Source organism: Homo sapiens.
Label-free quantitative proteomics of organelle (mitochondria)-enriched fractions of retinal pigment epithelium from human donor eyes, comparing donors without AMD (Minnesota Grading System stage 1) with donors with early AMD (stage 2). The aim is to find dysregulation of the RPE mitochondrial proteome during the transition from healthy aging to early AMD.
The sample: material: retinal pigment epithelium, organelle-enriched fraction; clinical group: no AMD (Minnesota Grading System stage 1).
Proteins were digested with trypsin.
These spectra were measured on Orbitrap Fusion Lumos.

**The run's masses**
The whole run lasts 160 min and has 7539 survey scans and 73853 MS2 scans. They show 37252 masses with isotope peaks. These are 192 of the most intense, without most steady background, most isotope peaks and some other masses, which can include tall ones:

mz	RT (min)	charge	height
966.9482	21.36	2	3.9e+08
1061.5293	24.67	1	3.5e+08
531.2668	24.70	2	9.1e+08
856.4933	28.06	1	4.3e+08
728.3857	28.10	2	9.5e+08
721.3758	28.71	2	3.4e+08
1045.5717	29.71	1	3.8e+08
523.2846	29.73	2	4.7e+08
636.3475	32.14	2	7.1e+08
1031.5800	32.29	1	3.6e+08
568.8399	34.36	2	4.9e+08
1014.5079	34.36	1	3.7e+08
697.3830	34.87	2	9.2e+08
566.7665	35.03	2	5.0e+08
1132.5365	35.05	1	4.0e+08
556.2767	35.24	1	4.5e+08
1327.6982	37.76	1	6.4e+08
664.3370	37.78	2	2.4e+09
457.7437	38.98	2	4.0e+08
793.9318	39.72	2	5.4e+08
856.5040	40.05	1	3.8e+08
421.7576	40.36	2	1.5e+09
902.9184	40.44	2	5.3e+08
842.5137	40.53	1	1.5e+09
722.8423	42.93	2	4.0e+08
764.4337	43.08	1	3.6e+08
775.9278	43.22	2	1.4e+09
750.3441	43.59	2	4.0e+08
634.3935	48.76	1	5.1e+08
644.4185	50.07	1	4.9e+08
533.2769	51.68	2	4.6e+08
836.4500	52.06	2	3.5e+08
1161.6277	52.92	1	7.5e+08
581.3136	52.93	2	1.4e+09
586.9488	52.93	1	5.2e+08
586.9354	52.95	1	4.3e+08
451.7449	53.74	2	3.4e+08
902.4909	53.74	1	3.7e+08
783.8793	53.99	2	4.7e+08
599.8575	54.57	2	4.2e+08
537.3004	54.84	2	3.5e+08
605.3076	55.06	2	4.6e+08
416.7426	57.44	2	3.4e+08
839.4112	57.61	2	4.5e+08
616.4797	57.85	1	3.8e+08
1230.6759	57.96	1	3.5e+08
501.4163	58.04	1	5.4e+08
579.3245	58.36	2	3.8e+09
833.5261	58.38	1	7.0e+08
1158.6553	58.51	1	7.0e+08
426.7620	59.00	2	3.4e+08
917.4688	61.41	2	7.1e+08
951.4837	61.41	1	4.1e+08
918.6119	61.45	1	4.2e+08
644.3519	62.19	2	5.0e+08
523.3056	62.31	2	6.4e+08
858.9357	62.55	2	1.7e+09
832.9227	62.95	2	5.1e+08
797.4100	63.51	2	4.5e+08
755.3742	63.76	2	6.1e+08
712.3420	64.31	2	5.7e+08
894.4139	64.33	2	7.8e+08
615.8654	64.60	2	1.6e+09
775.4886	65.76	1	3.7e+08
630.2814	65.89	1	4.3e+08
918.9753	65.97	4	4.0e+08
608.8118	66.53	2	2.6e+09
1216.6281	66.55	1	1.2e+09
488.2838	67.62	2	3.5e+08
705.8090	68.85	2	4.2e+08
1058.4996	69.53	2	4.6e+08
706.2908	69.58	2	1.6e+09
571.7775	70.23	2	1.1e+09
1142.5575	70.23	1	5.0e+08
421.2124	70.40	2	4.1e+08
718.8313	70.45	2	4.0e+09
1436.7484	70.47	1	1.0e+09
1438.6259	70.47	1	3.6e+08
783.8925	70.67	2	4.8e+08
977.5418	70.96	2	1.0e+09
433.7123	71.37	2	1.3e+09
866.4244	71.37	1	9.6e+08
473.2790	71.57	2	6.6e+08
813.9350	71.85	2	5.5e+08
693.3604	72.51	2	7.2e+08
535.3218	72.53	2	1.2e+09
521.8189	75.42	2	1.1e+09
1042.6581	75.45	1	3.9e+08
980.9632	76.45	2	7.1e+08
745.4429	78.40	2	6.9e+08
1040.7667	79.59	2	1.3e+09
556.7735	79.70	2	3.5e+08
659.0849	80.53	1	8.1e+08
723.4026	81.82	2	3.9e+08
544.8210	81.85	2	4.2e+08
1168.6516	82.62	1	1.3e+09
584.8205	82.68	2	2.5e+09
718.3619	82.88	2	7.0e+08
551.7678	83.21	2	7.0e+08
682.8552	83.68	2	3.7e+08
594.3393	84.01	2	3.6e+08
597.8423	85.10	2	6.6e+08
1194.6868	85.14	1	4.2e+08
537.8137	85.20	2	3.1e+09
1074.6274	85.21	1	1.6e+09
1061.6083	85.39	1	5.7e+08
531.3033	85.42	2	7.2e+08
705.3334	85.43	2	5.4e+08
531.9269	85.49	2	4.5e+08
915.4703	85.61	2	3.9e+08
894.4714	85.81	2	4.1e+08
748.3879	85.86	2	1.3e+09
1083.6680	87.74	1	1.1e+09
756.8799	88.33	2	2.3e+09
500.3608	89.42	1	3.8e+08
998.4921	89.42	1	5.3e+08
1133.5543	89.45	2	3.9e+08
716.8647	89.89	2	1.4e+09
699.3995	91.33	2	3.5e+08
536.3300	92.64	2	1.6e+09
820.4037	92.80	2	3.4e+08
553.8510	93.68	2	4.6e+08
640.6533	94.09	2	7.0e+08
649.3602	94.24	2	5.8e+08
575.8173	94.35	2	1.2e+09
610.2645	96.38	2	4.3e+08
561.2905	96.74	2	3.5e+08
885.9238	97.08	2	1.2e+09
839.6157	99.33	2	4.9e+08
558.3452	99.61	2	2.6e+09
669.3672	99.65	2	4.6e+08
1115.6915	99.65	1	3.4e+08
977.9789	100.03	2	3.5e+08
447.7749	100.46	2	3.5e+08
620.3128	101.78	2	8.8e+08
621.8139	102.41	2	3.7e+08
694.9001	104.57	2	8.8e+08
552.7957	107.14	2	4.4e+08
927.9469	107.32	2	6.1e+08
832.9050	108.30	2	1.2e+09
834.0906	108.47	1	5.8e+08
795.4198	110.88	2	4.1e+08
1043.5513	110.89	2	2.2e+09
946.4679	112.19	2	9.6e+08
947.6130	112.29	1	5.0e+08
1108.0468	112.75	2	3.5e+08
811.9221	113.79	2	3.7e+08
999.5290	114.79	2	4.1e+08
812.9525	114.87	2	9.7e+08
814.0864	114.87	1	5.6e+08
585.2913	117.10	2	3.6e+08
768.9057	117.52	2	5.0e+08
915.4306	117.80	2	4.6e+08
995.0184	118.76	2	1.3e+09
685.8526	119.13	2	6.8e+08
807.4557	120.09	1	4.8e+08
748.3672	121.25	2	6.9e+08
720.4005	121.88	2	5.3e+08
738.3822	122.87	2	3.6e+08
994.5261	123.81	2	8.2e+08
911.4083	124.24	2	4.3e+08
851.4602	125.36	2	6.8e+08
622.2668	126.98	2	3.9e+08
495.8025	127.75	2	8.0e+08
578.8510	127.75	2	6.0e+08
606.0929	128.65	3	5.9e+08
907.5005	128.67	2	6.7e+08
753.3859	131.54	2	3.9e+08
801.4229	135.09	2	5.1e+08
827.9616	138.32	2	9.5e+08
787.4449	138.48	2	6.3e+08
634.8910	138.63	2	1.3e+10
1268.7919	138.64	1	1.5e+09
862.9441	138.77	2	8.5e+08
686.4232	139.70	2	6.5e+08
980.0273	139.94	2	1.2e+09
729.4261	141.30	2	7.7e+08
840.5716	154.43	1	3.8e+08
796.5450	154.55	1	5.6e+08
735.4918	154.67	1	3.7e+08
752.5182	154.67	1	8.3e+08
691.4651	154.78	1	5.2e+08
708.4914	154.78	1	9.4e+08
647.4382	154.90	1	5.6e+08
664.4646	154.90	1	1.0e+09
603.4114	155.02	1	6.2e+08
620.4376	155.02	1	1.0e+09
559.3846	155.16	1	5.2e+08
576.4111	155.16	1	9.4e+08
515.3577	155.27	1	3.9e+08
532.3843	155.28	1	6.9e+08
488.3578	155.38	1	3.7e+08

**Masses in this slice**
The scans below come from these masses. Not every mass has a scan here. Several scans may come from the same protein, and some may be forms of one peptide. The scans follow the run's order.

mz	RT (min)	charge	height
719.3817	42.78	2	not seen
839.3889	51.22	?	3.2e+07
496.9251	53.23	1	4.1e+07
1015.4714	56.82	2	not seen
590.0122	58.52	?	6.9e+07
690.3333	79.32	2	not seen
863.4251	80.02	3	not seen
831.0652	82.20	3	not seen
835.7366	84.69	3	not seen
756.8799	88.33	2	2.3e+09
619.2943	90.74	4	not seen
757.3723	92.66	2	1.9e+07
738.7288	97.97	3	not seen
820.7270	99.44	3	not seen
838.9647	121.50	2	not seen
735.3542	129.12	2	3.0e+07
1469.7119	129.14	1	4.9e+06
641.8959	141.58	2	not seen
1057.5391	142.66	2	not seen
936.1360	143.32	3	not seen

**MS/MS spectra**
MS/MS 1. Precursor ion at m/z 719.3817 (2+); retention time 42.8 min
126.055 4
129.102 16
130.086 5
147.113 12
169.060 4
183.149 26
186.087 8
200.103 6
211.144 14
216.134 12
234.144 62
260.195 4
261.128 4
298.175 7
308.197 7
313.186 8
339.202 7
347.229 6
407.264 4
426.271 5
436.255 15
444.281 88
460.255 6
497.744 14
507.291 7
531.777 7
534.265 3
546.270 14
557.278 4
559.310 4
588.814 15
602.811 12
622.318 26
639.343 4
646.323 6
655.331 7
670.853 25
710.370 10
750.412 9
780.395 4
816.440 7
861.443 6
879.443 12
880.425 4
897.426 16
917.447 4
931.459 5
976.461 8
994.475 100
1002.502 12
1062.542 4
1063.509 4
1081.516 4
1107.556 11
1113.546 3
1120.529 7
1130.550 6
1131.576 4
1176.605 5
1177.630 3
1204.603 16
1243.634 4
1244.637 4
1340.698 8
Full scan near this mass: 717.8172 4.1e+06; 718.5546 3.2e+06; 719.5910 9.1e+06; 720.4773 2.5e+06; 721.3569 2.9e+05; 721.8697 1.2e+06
Potential peptides:
1. PPLQADKEDPISK, very strong
Source protein: Retinoid isomerohydrolase (RPE65, Q16518)
Fragment matches: 129.102 is y(1)-18, 130.086 is y(1)-17, 147.113 is y(1), 183.149 is internal PL-28, 200.103 is internal QA, 211.144 is internal PL, 216.134 is y(2)-18, 234.144 is y(2), 298.175 is internal PIS, 308.197 is b(3), 313.186 is internal LQA, 339.202 is internal PLQ, 347.229 is y(3), 426.271 is y(4)-18, 436.255 is b(4), 444.281 is y(4), 497.744 is b(9)^2, 507.291 is b(5), 546.270 is b(10)^2, 557.278 is y(10)-17^2, 559.310 is y(5), 602.811 is b(11)^2, 622.318 is b(6), 646.323 is b(12)^2, 670.853 is y(12)^2, 710.370 is precursor-18^2, 750.412 is b(7), 816.440 is y(7), 861.443 is b(8)-18, 879.443 is b(8), 931.459 is y(8), 976.461 is b(9)-18, 994.475 is b(9), 1002.502 is y(9), 1113.546 is y(10)-17, 1130.550 is y(10), 1204.603 is b(11), 1243.634 is y(11), 1244.637 is y(11) isotope, 1340.698 is y(12)

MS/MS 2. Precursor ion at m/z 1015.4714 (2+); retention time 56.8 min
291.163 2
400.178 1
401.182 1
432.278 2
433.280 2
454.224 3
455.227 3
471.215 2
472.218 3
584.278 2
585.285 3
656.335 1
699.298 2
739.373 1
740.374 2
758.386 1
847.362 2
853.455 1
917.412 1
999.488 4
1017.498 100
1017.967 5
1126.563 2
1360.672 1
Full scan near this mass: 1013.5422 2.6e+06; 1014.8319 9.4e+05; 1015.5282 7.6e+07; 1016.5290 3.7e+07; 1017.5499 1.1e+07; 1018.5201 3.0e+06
Potential peptides:
1. TGAHSRGSVC[Carbamidomethyl]SVC[Carbamidomethyl]GEPRGR, weak
Source protein: Protein FAM246A (FAM246A, A0A494C0Y3) (or a close relative), if the peptide is right
Fragment matches: 999.488 is y(9)-18, 1017.498 is y(9)

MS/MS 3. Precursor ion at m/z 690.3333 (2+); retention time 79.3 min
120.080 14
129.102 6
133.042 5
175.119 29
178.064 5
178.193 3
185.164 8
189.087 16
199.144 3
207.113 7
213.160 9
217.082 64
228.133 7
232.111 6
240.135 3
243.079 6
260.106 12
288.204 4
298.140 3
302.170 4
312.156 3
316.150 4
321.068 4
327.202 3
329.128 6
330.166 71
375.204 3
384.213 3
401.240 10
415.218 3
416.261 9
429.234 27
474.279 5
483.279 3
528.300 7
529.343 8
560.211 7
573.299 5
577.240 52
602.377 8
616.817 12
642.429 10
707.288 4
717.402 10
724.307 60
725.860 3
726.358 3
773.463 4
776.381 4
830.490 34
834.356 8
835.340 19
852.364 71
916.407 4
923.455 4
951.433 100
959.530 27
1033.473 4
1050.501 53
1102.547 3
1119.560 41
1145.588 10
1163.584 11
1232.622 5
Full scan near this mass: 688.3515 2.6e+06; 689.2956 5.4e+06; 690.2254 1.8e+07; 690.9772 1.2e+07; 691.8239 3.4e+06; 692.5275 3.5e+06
Potential peptides:
1. SEIVVQFPCSDR, very strong
Source protein: Retinoid isomerohydrolase (RPE65, Q16518)
Fragment matches: 120.080 is Imm-F, 175.119 is y(1), 185.164 is internal IV-28, 189.087 is a(2), 199.144 is internal VV, 213.160 is internal IV, 217.082 is b(2), 228.133 is internal VQ, 302.170 is a(3), 312.156 is b(3)-18, 327.202 is internal VVQ, 330.166 is b(3), 375.204 is internal VQF, 401.240 is a(4), 429.234 is b(4), 528.300 is b(5), 560.211 is y(5)-17, 577.240 is y(5), 724.307 is y(6), 834.356 is y(7)-18, 835.340 is y(7)-17, 852.364 is y(7), 951.433 is y(8), 1033.473 is y(9)-17, 1050.501 is y(9), 1163.584 is y(10)

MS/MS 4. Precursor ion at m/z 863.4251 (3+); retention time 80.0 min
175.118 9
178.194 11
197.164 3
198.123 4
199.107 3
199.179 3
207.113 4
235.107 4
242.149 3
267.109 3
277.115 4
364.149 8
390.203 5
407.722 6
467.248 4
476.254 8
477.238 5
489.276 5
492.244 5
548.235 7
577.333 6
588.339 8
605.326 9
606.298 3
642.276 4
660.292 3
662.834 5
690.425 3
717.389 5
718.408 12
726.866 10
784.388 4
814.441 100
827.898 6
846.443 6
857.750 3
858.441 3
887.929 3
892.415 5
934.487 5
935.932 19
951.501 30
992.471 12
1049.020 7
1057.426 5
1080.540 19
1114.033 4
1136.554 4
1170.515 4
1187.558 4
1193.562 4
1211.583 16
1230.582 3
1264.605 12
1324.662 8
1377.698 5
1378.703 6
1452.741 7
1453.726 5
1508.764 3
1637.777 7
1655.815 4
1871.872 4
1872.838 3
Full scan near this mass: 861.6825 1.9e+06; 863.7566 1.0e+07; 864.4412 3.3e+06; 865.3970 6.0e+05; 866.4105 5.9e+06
Potential peptides:
1. KSFELLSESDGALMEHPEVSQVR, very strong
Source protein: Bestrophin-1 (BEST1, O76090)
Fragment matches: 175.118 is y(1), 198.123 is b(2)-18, 199.107 is b(2)-17, 207.113 is internal SF-28, 235.107 is internal SF, 242.149 is internal GAL, 267.109 is internal EH, 364.149 is internal SFE, 390.203 is internal FEL, 407.722 is y(7)^2, 467.248 is y(8)-18^2, 476.254 is y(8)^2, 489.276 is y(4), 492.244 is b(4), 577.333 is a(5), 588.339 is y(5), 605.326 is b(5), 606.298 is y(10)^2, 662.834 is y(11)^2, 717.389 is y(6), 718.408 is b(6), 726.866 is y(13)^2, 784.388 is y(14)^2, 814.441 is y(7), 827.898 is y(15)^2, 857.750 is precursor-17^3, 887.929 is b(16)^2, 892.415 is y(16)^2, 934.487 is b(8), 935.932 is y(17)^2, 951.501 is y(8), 992.471 is y(18)^2, 1049.020 is y(19)^2, 1080.540 is y(9), 1136.554 is b(10), 1193.562 is b(11), 1211.583 is y(10), 1230.582 is y(22)^2, 1264.605 is b(12), 1324.662 is y(11), 1377.698 is b(13), 1378.703 is y(12)-17, 1452.741 is y(13), 1637.777 is b(15), 1871.872 is b(17)

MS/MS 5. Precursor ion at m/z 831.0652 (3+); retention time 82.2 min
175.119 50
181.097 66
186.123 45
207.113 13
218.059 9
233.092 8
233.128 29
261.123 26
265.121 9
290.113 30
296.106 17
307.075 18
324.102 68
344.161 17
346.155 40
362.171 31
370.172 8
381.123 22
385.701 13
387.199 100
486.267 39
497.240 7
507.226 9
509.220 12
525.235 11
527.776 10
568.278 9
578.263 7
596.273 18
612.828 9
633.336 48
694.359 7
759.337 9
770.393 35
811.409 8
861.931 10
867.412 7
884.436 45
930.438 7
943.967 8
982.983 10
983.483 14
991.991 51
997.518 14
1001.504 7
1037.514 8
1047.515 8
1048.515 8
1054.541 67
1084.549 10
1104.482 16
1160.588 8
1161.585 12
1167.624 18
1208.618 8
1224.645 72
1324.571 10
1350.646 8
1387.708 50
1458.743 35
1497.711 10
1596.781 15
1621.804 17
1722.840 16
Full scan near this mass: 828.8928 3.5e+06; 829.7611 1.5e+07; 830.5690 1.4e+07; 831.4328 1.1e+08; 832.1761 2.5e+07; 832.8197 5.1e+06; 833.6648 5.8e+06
Potential peptides:
1. YC[Carbamidomethyl]GKPYTYAYGLGLNHFVPDR, very strong
Source protein: Retinoid isomerohydrolase (RPE65, Q16518)
Fragment matches: 175.119 is y(1), 186.123 is internal GK, 218.059 is internal C[Carbamidomethyl]G, 233.128 is internal PY-28, 261.123 is internal PY, 296.106 is a(2), 324.102 is b(2), 344.161 is internal PYT-18, 346.155 is internal C[Carbamidomethyl]GK, 362.171 is internal PYT, 370.172 is y(3)-17, 381.123 is b(3), 385.701 is y(6)^2, 387.199 is y(3), 486.267 is y(4), 509.220 is b(4), 525.235 is internal PYTY, 527.776 is y(9)^2, 596.273 is internal PYTYA, 612.828 is y(11)^2, 633.336 is y(5), 694.359 is y(12)^2, 759.337 is internal PYTYAY, 770.393 is y(6), 811.409 is y(14)^2, 861.931 is y(15)^2, 867.412 is y(7)-17, 884.436 is y(7), 982.983 is y(17)-18^2, 983.483 is y(17)-17^2, 991.991 is y(17)^2, 997.518 is y(8), 1037.514 is y(9)-17, 1047.515 is y(18)-17^2, 1054.541 is y(9), 1084.549 is y(19)^2, 1104.482 is b(9), 1167.624 is y(10), 1224.645 is y(11), 1324.571 is b(11), 1387.708 is y(12), 1458.743 is y(13), 1621.804 is y(14)

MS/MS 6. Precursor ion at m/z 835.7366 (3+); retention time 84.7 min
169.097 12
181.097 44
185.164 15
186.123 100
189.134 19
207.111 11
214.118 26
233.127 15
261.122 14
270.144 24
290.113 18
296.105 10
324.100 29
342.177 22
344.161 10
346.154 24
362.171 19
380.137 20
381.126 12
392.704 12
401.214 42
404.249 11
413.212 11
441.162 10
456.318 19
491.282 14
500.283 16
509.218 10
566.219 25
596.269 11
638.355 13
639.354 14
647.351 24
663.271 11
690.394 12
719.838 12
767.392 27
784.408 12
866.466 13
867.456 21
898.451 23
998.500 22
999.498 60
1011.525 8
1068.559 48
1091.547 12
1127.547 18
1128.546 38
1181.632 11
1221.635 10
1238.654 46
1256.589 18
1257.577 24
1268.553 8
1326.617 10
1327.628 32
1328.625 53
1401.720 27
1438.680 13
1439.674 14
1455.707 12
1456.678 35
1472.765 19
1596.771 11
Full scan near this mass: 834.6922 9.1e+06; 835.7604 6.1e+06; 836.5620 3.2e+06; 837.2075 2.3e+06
Against scan 5, this peptide measures about 14.01 Da heavier. Recurring here: scan 5's b(2), b(3) and b(4). Moved by the same mass: that scan's y(1) to 189.134, y(3) to 401.214, y(4) to 500.283, y(5) to 647.351, y(6) to 784.408.
Potential peptides:
1. YC[Carbamidomethyl]GKPYTYAYGLGLNHFVPDR[Methyl], strong
Source protein: Retinoid isomerohydrolase (RPE65, Q16518)
Fragment matches: 189.134 is y(1), 296.105 is a(2), 324.100 is b(2), 344.161 is internal PYT-18, 346.154 is internal C[Carbamidomethyl]GK, 362.171 is internal PYT, 381.126 is b(3), 392.704 is y(6)^2, 401.214 is y(3), 500.283 is y(4), 509.218 is b(4), 596.269 is internal PYTYA, 647.351 is y(5), 767.392 is y(6)-17, 784.408 is y(6), 898.451 is y(7), 1011.525 is y(8), 1068.559 is y(9), 1091.547 is y(19)^2, 1181.632 is y(10), 1221.635 is y(11)-17, 1238.654 is y(11), 1401.720 is y(12), 1472.765 is y(13)

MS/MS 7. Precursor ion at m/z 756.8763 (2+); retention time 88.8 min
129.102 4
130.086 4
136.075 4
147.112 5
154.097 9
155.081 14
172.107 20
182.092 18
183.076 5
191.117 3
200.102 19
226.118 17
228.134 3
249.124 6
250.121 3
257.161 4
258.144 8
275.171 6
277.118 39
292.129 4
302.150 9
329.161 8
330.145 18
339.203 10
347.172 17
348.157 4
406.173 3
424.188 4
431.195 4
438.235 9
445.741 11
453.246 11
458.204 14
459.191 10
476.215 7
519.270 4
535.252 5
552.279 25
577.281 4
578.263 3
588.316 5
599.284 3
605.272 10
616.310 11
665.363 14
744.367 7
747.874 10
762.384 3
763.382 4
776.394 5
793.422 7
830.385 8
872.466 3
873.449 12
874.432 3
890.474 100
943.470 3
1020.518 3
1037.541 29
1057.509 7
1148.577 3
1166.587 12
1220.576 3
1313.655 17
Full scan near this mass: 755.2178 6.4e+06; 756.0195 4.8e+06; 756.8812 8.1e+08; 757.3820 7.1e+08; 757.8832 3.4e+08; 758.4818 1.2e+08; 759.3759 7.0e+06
Potential peptides:
1. QAFEFPQINYQK, very strong
Source protein: Retinoid isomerohydrolase (RPE65, Q16518)
Fragment matches: 129.102 is y(1)-18, 130.086 is y(1)-17, 136.075 is Imm-Y, 147.112 is y(1), 172.107 is a(2), 182.092 is b(2)-18, 183.076 is b(2)-17, 200.102 is b(2), 226.118 is internal PQ, 228.134 is internal IN, 249.124 is internal FE-28, 257.161 is y(2)-18, 258.144 is y(2)-17, 275.171 is y(2), 277.118 is internal FE, 292.129 is internal YQ, 329.161 is b(3)-18, 330.145 is b(3)-17, 339.203 is internal PQI, 347.172 is b(3), 348.157 is internal AFE, 406.173 is internal NYQ, 424.188 is internal FEF, 438.235 is y(3), 445.741 is y(7)^2, 453.246 is internal PQIN, 458.204 is b(4)-18, 459.191 is b(4)-17, 476.215 is b(4), 519.270 is y(8)^2, 535.252 is y(4)-17, 552.279 is y(4), 605.272 is b(5)-18, 616.310 is internal PQINY, 665.363 is y(5), 744.367 is internal PQINYQ, 747.874 is precursor-18^2, 776.394 is y(6)-17, 793.422 is y(6), 830.385 is b(7)-18, 873.449 is y(7)-17, 890.474 is y(7), 943.470 is b(8)-18, 1020.518 is y(8)-17, 1037.541 is y(8), 1057.509 is b(9)-18, 1148.577 is y(9)-18, 1166.587 is y(9), 1220.576 is b(10)-18, 1313.655 is y(10)

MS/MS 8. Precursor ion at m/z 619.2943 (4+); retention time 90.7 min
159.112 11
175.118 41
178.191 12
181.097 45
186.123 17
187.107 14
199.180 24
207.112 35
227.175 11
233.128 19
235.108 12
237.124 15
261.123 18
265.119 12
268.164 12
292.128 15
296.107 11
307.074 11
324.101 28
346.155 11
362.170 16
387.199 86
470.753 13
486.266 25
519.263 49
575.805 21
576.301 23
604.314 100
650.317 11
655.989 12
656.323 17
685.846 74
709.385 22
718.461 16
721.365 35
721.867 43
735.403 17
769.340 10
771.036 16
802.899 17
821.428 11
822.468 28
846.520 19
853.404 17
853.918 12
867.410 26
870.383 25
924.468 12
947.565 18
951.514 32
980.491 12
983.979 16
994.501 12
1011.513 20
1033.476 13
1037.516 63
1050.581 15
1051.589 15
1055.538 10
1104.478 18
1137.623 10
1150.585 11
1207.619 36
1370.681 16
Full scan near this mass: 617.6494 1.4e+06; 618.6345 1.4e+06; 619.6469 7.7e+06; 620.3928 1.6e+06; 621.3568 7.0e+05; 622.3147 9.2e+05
Compared with scan 5, the neutral mass is about 17.03 Da lighter. The peaks in common include scan 5's b(2), b(9), y(1), y(3) and y(4). Shifted by that mass, divided by the ion's charge: scan 5's y(7) to 867.410, y(8) to 980.491, y(9) to 1037.516, y(9)^2 to 519.263, y(10) to 1150.585.
Potential peptides:
1. YC[Carbamidomethyl]GKPYTYAYGLGLN[Ammonia-loss]HFVPDR, moderate
Source protein: Retinoid isomerohydrolase (RPE65, Q16518), if the peptide is right
Fragment matches: 175.118 is y(1), 186.123 is internal GK, 207.112 is internal YA-28, 233.128 is internal PY-28, 235.108 is internal YA, 237.124 is internal YT-28, 261.123 is internal PY, 265.119 is internal YT, 292.128 is internal AYG, 296.107 is a(2), 324.101 is b(2), 346.155 is internal C[Carbamidomethyl]GK, 362.170 is internal PYT, 387.199 is y(3), 486.266 is y(4), 519.263 is y(9)^2, 575.805 is y(10)^2, 604.314 is y(11)^2, 655.989 is y(17)^3, 656.323 is y(17)^3 isotope, 685.846 is y(12)^2, 721.365 is y(13)^2, 721.867 is y(13)^2 isotope, 769.340 is b(6), 771.036 is y(20)^3, 802.899 is y(14)^2, 867.410 is y(7), 870.383 is b(7), 980.491 is y(8), 1037.516 is y(9), 1104.478 is b(9), 1150.585 is y(10), 1207.619 is y(11), 1370.681 is y(12)

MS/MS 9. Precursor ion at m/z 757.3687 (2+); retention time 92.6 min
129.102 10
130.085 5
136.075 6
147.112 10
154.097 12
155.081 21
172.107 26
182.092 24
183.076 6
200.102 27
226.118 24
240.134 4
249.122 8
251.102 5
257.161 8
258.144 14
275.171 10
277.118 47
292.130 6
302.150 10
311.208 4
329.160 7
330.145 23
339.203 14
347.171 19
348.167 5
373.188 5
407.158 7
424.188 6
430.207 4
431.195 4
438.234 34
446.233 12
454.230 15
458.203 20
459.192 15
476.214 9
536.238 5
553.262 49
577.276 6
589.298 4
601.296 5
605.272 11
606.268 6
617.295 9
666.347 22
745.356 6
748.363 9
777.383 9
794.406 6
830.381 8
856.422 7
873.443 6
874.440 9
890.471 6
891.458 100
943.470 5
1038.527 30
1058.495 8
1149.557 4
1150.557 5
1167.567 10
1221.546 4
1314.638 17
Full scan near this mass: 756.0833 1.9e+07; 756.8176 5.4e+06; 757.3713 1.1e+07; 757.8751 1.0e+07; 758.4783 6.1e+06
Against scan 7, this peptide measures about 0.98 Da heavier. Recurring here: that scan's b(2), b(3), b(4), y(1), y(2) and y(3). Shifted by that mass, divided by the ion's charge: scan 7's y(4) to 553.262, y(5) to 666.347, y(6) to 794.406, y(7) to 891.458, y(7)^2 to 446.233.
Potential peptides:
1. QAFEFPQIN[Deamidated]YQK, very strong
Source protein: Retinoid isomerohydrolase (RPE65, Q16518)
Fragment matches: 129.102 is y(1)-18, 130.085 is y(1)-17, 136.075 is Imm-Y, 147.112 is y(1), 172.107 is a(2), 182.092 is b(2)-18, 183.076 is b(2)-17, 200.102 is b(2), 226.118 is internal PQ, 249.122 is internal FE-28, 257.161 is y(2)-18, 258.144 is y(2)-17, 275.171 is y(2), 277.118 is internal FE, 292.130 is internal YQ, 329.160 is b(3)-18, 330.145 is b(3)-17, 339.203 is internal PQI, 347.171 is b(3), 373.188 is internal FPQ, 407.158 is internal N[Deamidated]YQ, 424.188 is internal FEF, 438.234 is y(3), 446.233 is y(7)^2, 454.230 is internal PQIN[Deamidated], 458.203 is b(4)-18, 459.192 is b(4)-17, 476.214 is b(4), 536.238 is y(4)-17, 553.262 is y(4), 605.272 is b(5)-18, 617.295 is internal PQIN[Deamidated]Y, 666.347 is y(5), 745.356 is internal PQIN[Deamidated]YQ, 748.363 is precursor-18^2, 777.383 is y(6)-17, 794.406 is y(6), 830.381 is b(7)-18, 891.458 is y(7), 943.470 is b(8)-18, 1038.527 is y(8), 1058.495 is b(9)-18, 1149.557 is y(9)-18, 1150.557 is y(9)-18 isotope, 1167.567 is y(9), 1314.638 is y(10)

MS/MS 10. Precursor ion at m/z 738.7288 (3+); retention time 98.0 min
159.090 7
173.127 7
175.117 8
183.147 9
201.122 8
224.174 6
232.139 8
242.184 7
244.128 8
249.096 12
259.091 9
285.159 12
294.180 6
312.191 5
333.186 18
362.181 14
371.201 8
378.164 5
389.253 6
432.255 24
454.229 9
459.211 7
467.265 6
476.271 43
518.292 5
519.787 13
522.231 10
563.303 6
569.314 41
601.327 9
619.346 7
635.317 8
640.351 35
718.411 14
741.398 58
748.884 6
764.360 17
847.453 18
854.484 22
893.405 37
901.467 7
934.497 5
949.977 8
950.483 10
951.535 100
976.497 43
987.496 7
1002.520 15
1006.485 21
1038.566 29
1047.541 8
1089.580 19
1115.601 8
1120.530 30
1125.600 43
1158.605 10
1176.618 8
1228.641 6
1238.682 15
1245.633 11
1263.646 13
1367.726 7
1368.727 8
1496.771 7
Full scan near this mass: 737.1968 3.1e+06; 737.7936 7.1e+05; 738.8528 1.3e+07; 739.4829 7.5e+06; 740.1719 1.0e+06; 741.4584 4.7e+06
Potential peptides:
1. KLFETVEELSSPLTAHVTGR, very strong
Source protein: Retinoid isomerohydrolase (RPE65, Q16518)
Fragment matches: 173.127 is internal TV-28, 175.117 is y(1), 201.122 is internal TV, 224.174 is b(2)-18, 232.139 is y(2), 242.184 is b(2), 259.091 is internal EE, 285.159 is y(5)^2, 294.180 is internal PLT-18, 312.191 is internal PLT, 333.186 is y(3), 371.201 is y(7)^2, 378.164 is internal FET, 389.253 is b(3), 432.255 is y(4), 459.211 is internal ETVE, 467.265 is y(9)-18^2, 476.271 is y(9)^2, 518.292 is b(4), 519.787 is y(10)^2, 563.303 is y(11)^2, 569.314 is y(5), 601.327 is b(5)-18, 619.346 is b(5), 640.351 is y(6), 718.411 is b(6), 741.398 is y(7), 748.884 is y(14)^2, 847.453 is b(7), 854.484 is y(8), 951.535 is y(9), 976.497 is b(8), 1038.566 is y(10), 1089.580 is b(9), 1125.600 is y(11), 1158.605 is b(10)-18, 1176.618 is b(10), 1238.682 is y(12), 1245.633 is b(11)-18, 1263.646 is b(11), 1367.726 is y(13), 1368.727 is y(13) isotope, 1496.771 is y(14)

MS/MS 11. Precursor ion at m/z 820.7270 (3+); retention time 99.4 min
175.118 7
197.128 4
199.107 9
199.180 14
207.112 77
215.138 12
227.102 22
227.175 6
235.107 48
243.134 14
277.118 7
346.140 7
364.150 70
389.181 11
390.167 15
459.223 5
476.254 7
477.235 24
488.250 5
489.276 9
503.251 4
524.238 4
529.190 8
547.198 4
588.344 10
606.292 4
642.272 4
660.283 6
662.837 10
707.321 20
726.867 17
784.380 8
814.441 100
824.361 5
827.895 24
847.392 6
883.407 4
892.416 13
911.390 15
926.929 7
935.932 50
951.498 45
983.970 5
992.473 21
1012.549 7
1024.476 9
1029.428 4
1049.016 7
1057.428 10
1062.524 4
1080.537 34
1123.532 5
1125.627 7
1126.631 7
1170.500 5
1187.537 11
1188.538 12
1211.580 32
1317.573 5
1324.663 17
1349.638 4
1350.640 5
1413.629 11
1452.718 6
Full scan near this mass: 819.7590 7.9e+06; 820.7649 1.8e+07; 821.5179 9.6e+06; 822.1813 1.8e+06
Against scan 4, the neutral mass is about 128.09 Da lighter. Recurring here: that scan's y(13), y(13)^2, y(14)^2, y(15)^2, y(16)^2, y(17)^2, y(18)^2 and y(19)^2. Shifted by that mass: that scan's b(4) to 364.150 (b(3) here), b(5) to 477.235 (b(4) here).
Potential peptides:
1. SFELLSESDGALMEHPEVSQVR, very strong
Source protein: Bestrophin-1 (BEST1, O76090)
Fragment matches: 175.118 is y(1), 199.107 is internal PE-28, 199.180 is internal LL-28, 207.112 is a(2), 215.138 is internal EL-28, 227.102 is internal PE, 227.175 is internal LL, 235.107 is b(2), 243.134 is internal EL, 277.118 is internal FE, 346.140 is b(3)-18, 364.150 is b(3), 459.223 is b(4)-18, 476.254 is y(8)^2, 477.235 is b(4), 489.276 is y(4), 588.344 is y(5), 606.292 is y(10)^2, 662.837 is y(11)^2, 726.867 is y(13)^2, 784.380 is y(14)^2, 814.441 is y(7), 827.895 is y(15)^2, 883.407 is y(16)-18^2, 892.416 is y(16)^2, 926.929 is y(17)-18^2, 935.932 is y(17)^2, 951.498 is y(8), 983.970 is y(18)-17^2, 992.473 is y(18)^2, 1049.016 is y(19)^2, 1062.524 is y(9)-18, 1080.537 is y(9), 1211.580 is y(10), 1324.663 is y(11), 1452.718 is y(13)

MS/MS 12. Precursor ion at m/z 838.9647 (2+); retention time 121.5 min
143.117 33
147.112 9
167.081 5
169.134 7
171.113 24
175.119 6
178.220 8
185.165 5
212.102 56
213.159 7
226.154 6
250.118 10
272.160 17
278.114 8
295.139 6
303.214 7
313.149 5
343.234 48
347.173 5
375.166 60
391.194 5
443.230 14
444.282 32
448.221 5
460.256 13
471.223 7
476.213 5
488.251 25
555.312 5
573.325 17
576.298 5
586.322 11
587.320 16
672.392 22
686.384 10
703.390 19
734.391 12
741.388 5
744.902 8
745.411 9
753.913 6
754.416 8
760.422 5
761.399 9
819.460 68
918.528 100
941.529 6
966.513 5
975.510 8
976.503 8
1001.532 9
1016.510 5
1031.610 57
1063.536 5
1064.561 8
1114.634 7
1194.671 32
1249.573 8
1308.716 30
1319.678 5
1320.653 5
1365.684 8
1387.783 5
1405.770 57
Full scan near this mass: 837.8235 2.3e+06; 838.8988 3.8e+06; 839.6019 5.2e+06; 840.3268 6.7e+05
Potential peptides:
1. GLTPNYIVFVETPVK, very strong
Source protein: Retinoid isomerohydrolase (RPE65, Q16518)
Fragment matches: 143.117 is a(2), 147.112 is y(1), 171.113 is b(2), 185.165 is internal IV-28, 212.102 is internal PN, 213.159 is internal IV, 250.118 is internal NY-28, 272.160 is b(3), 278.114 is internal NY, 295.139 is internal TPN-18, 313.149 is internal TPN, 343.234 is y(3), 375.166 is internal PNY, 391.194 is internal NYI, 444.282 is y(4), 476.213 is internal TPNY, 488.251 is internal PNYI, 555.312 is y(5)-18, 573.325 is y(5), 587.320 is internal PNYIV, 672.392 is y(6), 703.390 is y(12)^2, 734.391 is internal PNYIVF, 741.388 is b(7)-18, 744.902 is y(13)-18^2, 753.913 is y(13)^2, 754.416 is y(13)^2 isotope, 819.460 is y(7), 918.528 is y(8), 1031.610 is y(9), 1194.671 is y(10), 1308.716 is y(11), 1405.770 is y(12)

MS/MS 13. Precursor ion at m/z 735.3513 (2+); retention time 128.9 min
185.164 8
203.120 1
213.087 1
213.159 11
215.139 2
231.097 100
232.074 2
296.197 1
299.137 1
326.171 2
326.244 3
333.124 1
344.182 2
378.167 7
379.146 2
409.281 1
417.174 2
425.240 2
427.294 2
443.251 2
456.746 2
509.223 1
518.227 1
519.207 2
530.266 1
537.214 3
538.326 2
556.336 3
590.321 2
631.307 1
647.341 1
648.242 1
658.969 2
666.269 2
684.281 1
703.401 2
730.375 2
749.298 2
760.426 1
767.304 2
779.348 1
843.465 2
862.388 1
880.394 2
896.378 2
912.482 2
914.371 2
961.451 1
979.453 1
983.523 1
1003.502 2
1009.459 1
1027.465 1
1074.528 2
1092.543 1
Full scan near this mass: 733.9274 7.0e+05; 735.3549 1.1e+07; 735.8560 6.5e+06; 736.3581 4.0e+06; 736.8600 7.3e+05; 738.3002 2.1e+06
Potential peptides:
1. IVITEFGTC[Carbamidomethyl]AFPD, very strong
Source protein: Retinoid isomerohydrolase (RPE65, Q16518)
Fragment matches: 185.164 is a(2), 213.087 is y(2)-18, 213.159 is b(2), 215.139 is internal IT, 231.097 is y(2), 232.074 is internal C[Carbamidomethyl]A, 326.171 is internal ITE-18, 326.244 is b(3), 333.124 is internal TC[Carbamidomethyl]A, 344.182 is internal ITE, 378.167 is y(3), 379.146 is internal C[Carbamidomethyl]AF, 409.281 is b(4)-18, 427.294 is b(4), 443.251 is internal VITE, 538.326 is b(5)-18, 556.336 is b(5), 703.401 is b(6), 749.298 is y(7)-18, 760.426 is b(7), 767.304 is y(7), 843.465 is b(8)-18, 914.371 is y(8), 1003.502 is b(9)-18, 1074.528 is b(10)-18, 1092.543 is b(10)

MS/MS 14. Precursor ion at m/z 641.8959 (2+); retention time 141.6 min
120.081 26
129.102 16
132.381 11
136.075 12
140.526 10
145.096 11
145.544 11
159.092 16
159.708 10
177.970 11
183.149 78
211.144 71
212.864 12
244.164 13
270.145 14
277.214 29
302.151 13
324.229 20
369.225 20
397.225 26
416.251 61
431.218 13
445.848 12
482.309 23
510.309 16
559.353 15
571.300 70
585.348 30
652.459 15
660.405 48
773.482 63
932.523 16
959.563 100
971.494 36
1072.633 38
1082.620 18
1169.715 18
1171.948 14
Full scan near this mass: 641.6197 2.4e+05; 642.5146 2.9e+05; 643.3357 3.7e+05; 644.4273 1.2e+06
Potential peptides:
1. IPLWLTGSLLR[Methyl], strong
Source protein: Retinoid isomerohydrolase (RPE65, Q16518)
Fragment matches: 159.092 is Imm-W, 183.149 is a(2), 211.144 is b(2), 324.229 is b(3), 397.225 is internal PLW, 482.309 is a(4), 510.309 is b(4), 559.353 is y(5), 585.348 is y(10)^2, 660.405 is y(6), 773.482 is y(7), 959.563 is y(8), 1072.633 is y(9), 1169.715 is y(10)

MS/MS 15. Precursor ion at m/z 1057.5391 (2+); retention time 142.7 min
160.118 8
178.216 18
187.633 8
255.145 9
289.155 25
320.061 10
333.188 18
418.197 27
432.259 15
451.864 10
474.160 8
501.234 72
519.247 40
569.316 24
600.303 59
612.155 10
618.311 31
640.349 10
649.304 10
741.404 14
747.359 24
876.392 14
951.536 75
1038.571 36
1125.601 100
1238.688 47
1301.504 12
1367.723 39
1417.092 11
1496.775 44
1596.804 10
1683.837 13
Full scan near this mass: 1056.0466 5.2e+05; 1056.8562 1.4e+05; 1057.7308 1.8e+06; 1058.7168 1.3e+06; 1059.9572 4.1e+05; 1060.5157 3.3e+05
Against scan 10, the neutral mass is about 100.10 Da lighter. Recurring here: scan 10's y(6), y(7), y(9), y(10), y(11), y(12), y(13) and y(14). Shifted by that mass: scan 10's b(3) to 289.155 (b(2) here), b(4) to 418.197 (b(3) here), b(5) to 519.247 (b(4) here), b(6) to 618.311 (b(5) here), b(7) to 747.359 (b(6) here).
Potential peptides:
1. [Formyl]-LFETVEELSSPLTAHVTGR, strong
Source protein: Retinoid isomerohydrolase (RPE65, Q16518)
Fragment matches: 289.155 is b(2), 333.188 is y(3), 418.197 is b(3), 432.259 is y(4), 501.234 is b(4)-18, 519.247 is b(4), 569.316 is y(5), 600.303 is b(5)-18, 618.311 is b(5), 640.349 is y(6), 741.404 is y(7), 747.359 is b(6), 876.392 is b(7), 951.536 is y(9), 1038.571 is y(10), 1125.601 is y(11), 1238.688 is y(12), 1367.723 is y(13), 1496.775 is y(14)

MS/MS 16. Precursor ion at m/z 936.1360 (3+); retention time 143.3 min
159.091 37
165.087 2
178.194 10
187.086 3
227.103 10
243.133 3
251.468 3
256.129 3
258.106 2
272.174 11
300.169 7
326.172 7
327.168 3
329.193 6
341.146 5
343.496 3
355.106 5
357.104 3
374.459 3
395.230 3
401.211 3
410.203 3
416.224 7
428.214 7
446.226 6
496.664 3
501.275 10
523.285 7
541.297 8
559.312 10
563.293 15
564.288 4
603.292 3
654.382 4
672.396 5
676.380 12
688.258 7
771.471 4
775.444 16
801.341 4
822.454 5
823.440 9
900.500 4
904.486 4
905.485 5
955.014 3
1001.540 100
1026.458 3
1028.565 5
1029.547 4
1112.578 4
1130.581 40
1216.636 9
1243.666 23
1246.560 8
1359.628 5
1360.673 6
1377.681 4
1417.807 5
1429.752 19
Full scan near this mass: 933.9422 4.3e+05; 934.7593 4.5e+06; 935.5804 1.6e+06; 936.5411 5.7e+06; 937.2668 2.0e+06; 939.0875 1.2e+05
Potential peptides:
1. TTATAILC[Carbamidomethyl]SDETIWLEPEVLFSGPR, very strong
Source protein: Retinoid isomerohydrolase (RPE65, Q16518)
Fragment matches: 159.091 is Imm-W, 227.103 is internal EP, 243.133 is internal LE, 256.129 is b(3)-18, 272.174 is y(2), 300.169 is internal IW, 326.172 is internal PEV, 329.193 is y(3), 416.224 is y(4), 428.214 is b(5)-18, 446.226 is b(5), 501.275 is y(9)^2, 541.297 is b(6)-18, 559.312 is b(6), 563.293 is y(5), 654.382 is b(7)-18, 672.396 is b(7), 676.380 is y(6), 775.444 is y(7), 822.454 is y(14)^2, 904.486 is y(8), 1001.540 is y(9), 1112.578 is y(10)-18, 1130.581 is y(10), 1243.666 is y(11), 1246.560 is b(12)-18, 1359.628 is b(13)-18, 1377.681 is b(13), 1429.752 is y(12)

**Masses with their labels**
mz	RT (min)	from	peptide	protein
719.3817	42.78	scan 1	PPLQADKEDPISK	RPE65
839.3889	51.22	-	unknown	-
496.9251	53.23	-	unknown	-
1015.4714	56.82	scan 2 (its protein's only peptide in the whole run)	TGAHSRGSVC[Carbamidomethyl]SVC[Carbamidomethyl]GEPRGR (uncertain)	FAM246A (or a close relative), if the peptide is right (rests on one peptide)
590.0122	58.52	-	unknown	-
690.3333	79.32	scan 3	SEIVVQFPCSDR	RPE65
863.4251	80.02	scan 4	KSFELLSESDGALMEHPEVSQVR	BEST1
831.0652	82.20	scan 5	YC[Carbamidomethyl]GKPYTYAYGLGLNHFVPDR	RPE65
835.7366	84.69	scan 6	YC[Carbamidomethyl]GKPYTYAYGLGLNHFVPDR[Methyl]	RPE65
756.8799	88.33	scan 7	QAFEFPQINYQK	RPE65
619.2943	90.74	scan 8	YC[Carbamidomethyl]GKPYTYAYGLGLN[Ammonia-loss]HFVPDR (uncertain)	RPE65, if the peptide is right
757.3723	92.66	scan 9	QAFEFPQIN[Deamidated]YQK	RPE65
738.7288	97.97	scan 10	KLFETVEELSSPLTAHVTGR	RPE65
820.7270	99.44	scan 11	SFELLSESDGALMEHPEVSQVR	BEST1
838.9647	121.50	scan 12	GLTPNYIVFVETPVK	RPE65
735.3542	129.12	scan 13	IVITEFGTC[Carbamidomethyl]AFPD	RPE65
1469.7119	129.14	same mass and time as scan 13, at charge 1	IVITEFGTC[Carbamidomethyl]AFPD	RPE65
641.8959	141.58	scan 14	IPLWLTGSLLR[Methyl]	RPE65
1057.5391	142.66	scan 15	[Formyl]-LFETVEELSSPLTAHVTGR	RPE65
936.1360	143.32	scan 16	TTATAILC[Carbamidomethyl]SDETIWLEPEVLFSGPR	RPE65

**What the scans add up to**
- Scans 1, 3, 5, 6, 7, 9, 10, 12, 13, 14, 15 and 16: 10 peptides of Retinoid isomerohydrolase (RPE65, Q16518). These scans cover residues 14-44, 98-110, 210-234, 244-258 and 389-446 of its 533 residues. Scan 8 may belong here too.
- Scans 4 and 11: 2 peptides of Bestrophin-1 (BEST1, O76090). These scans cover residues 511-533 of its 585 residues.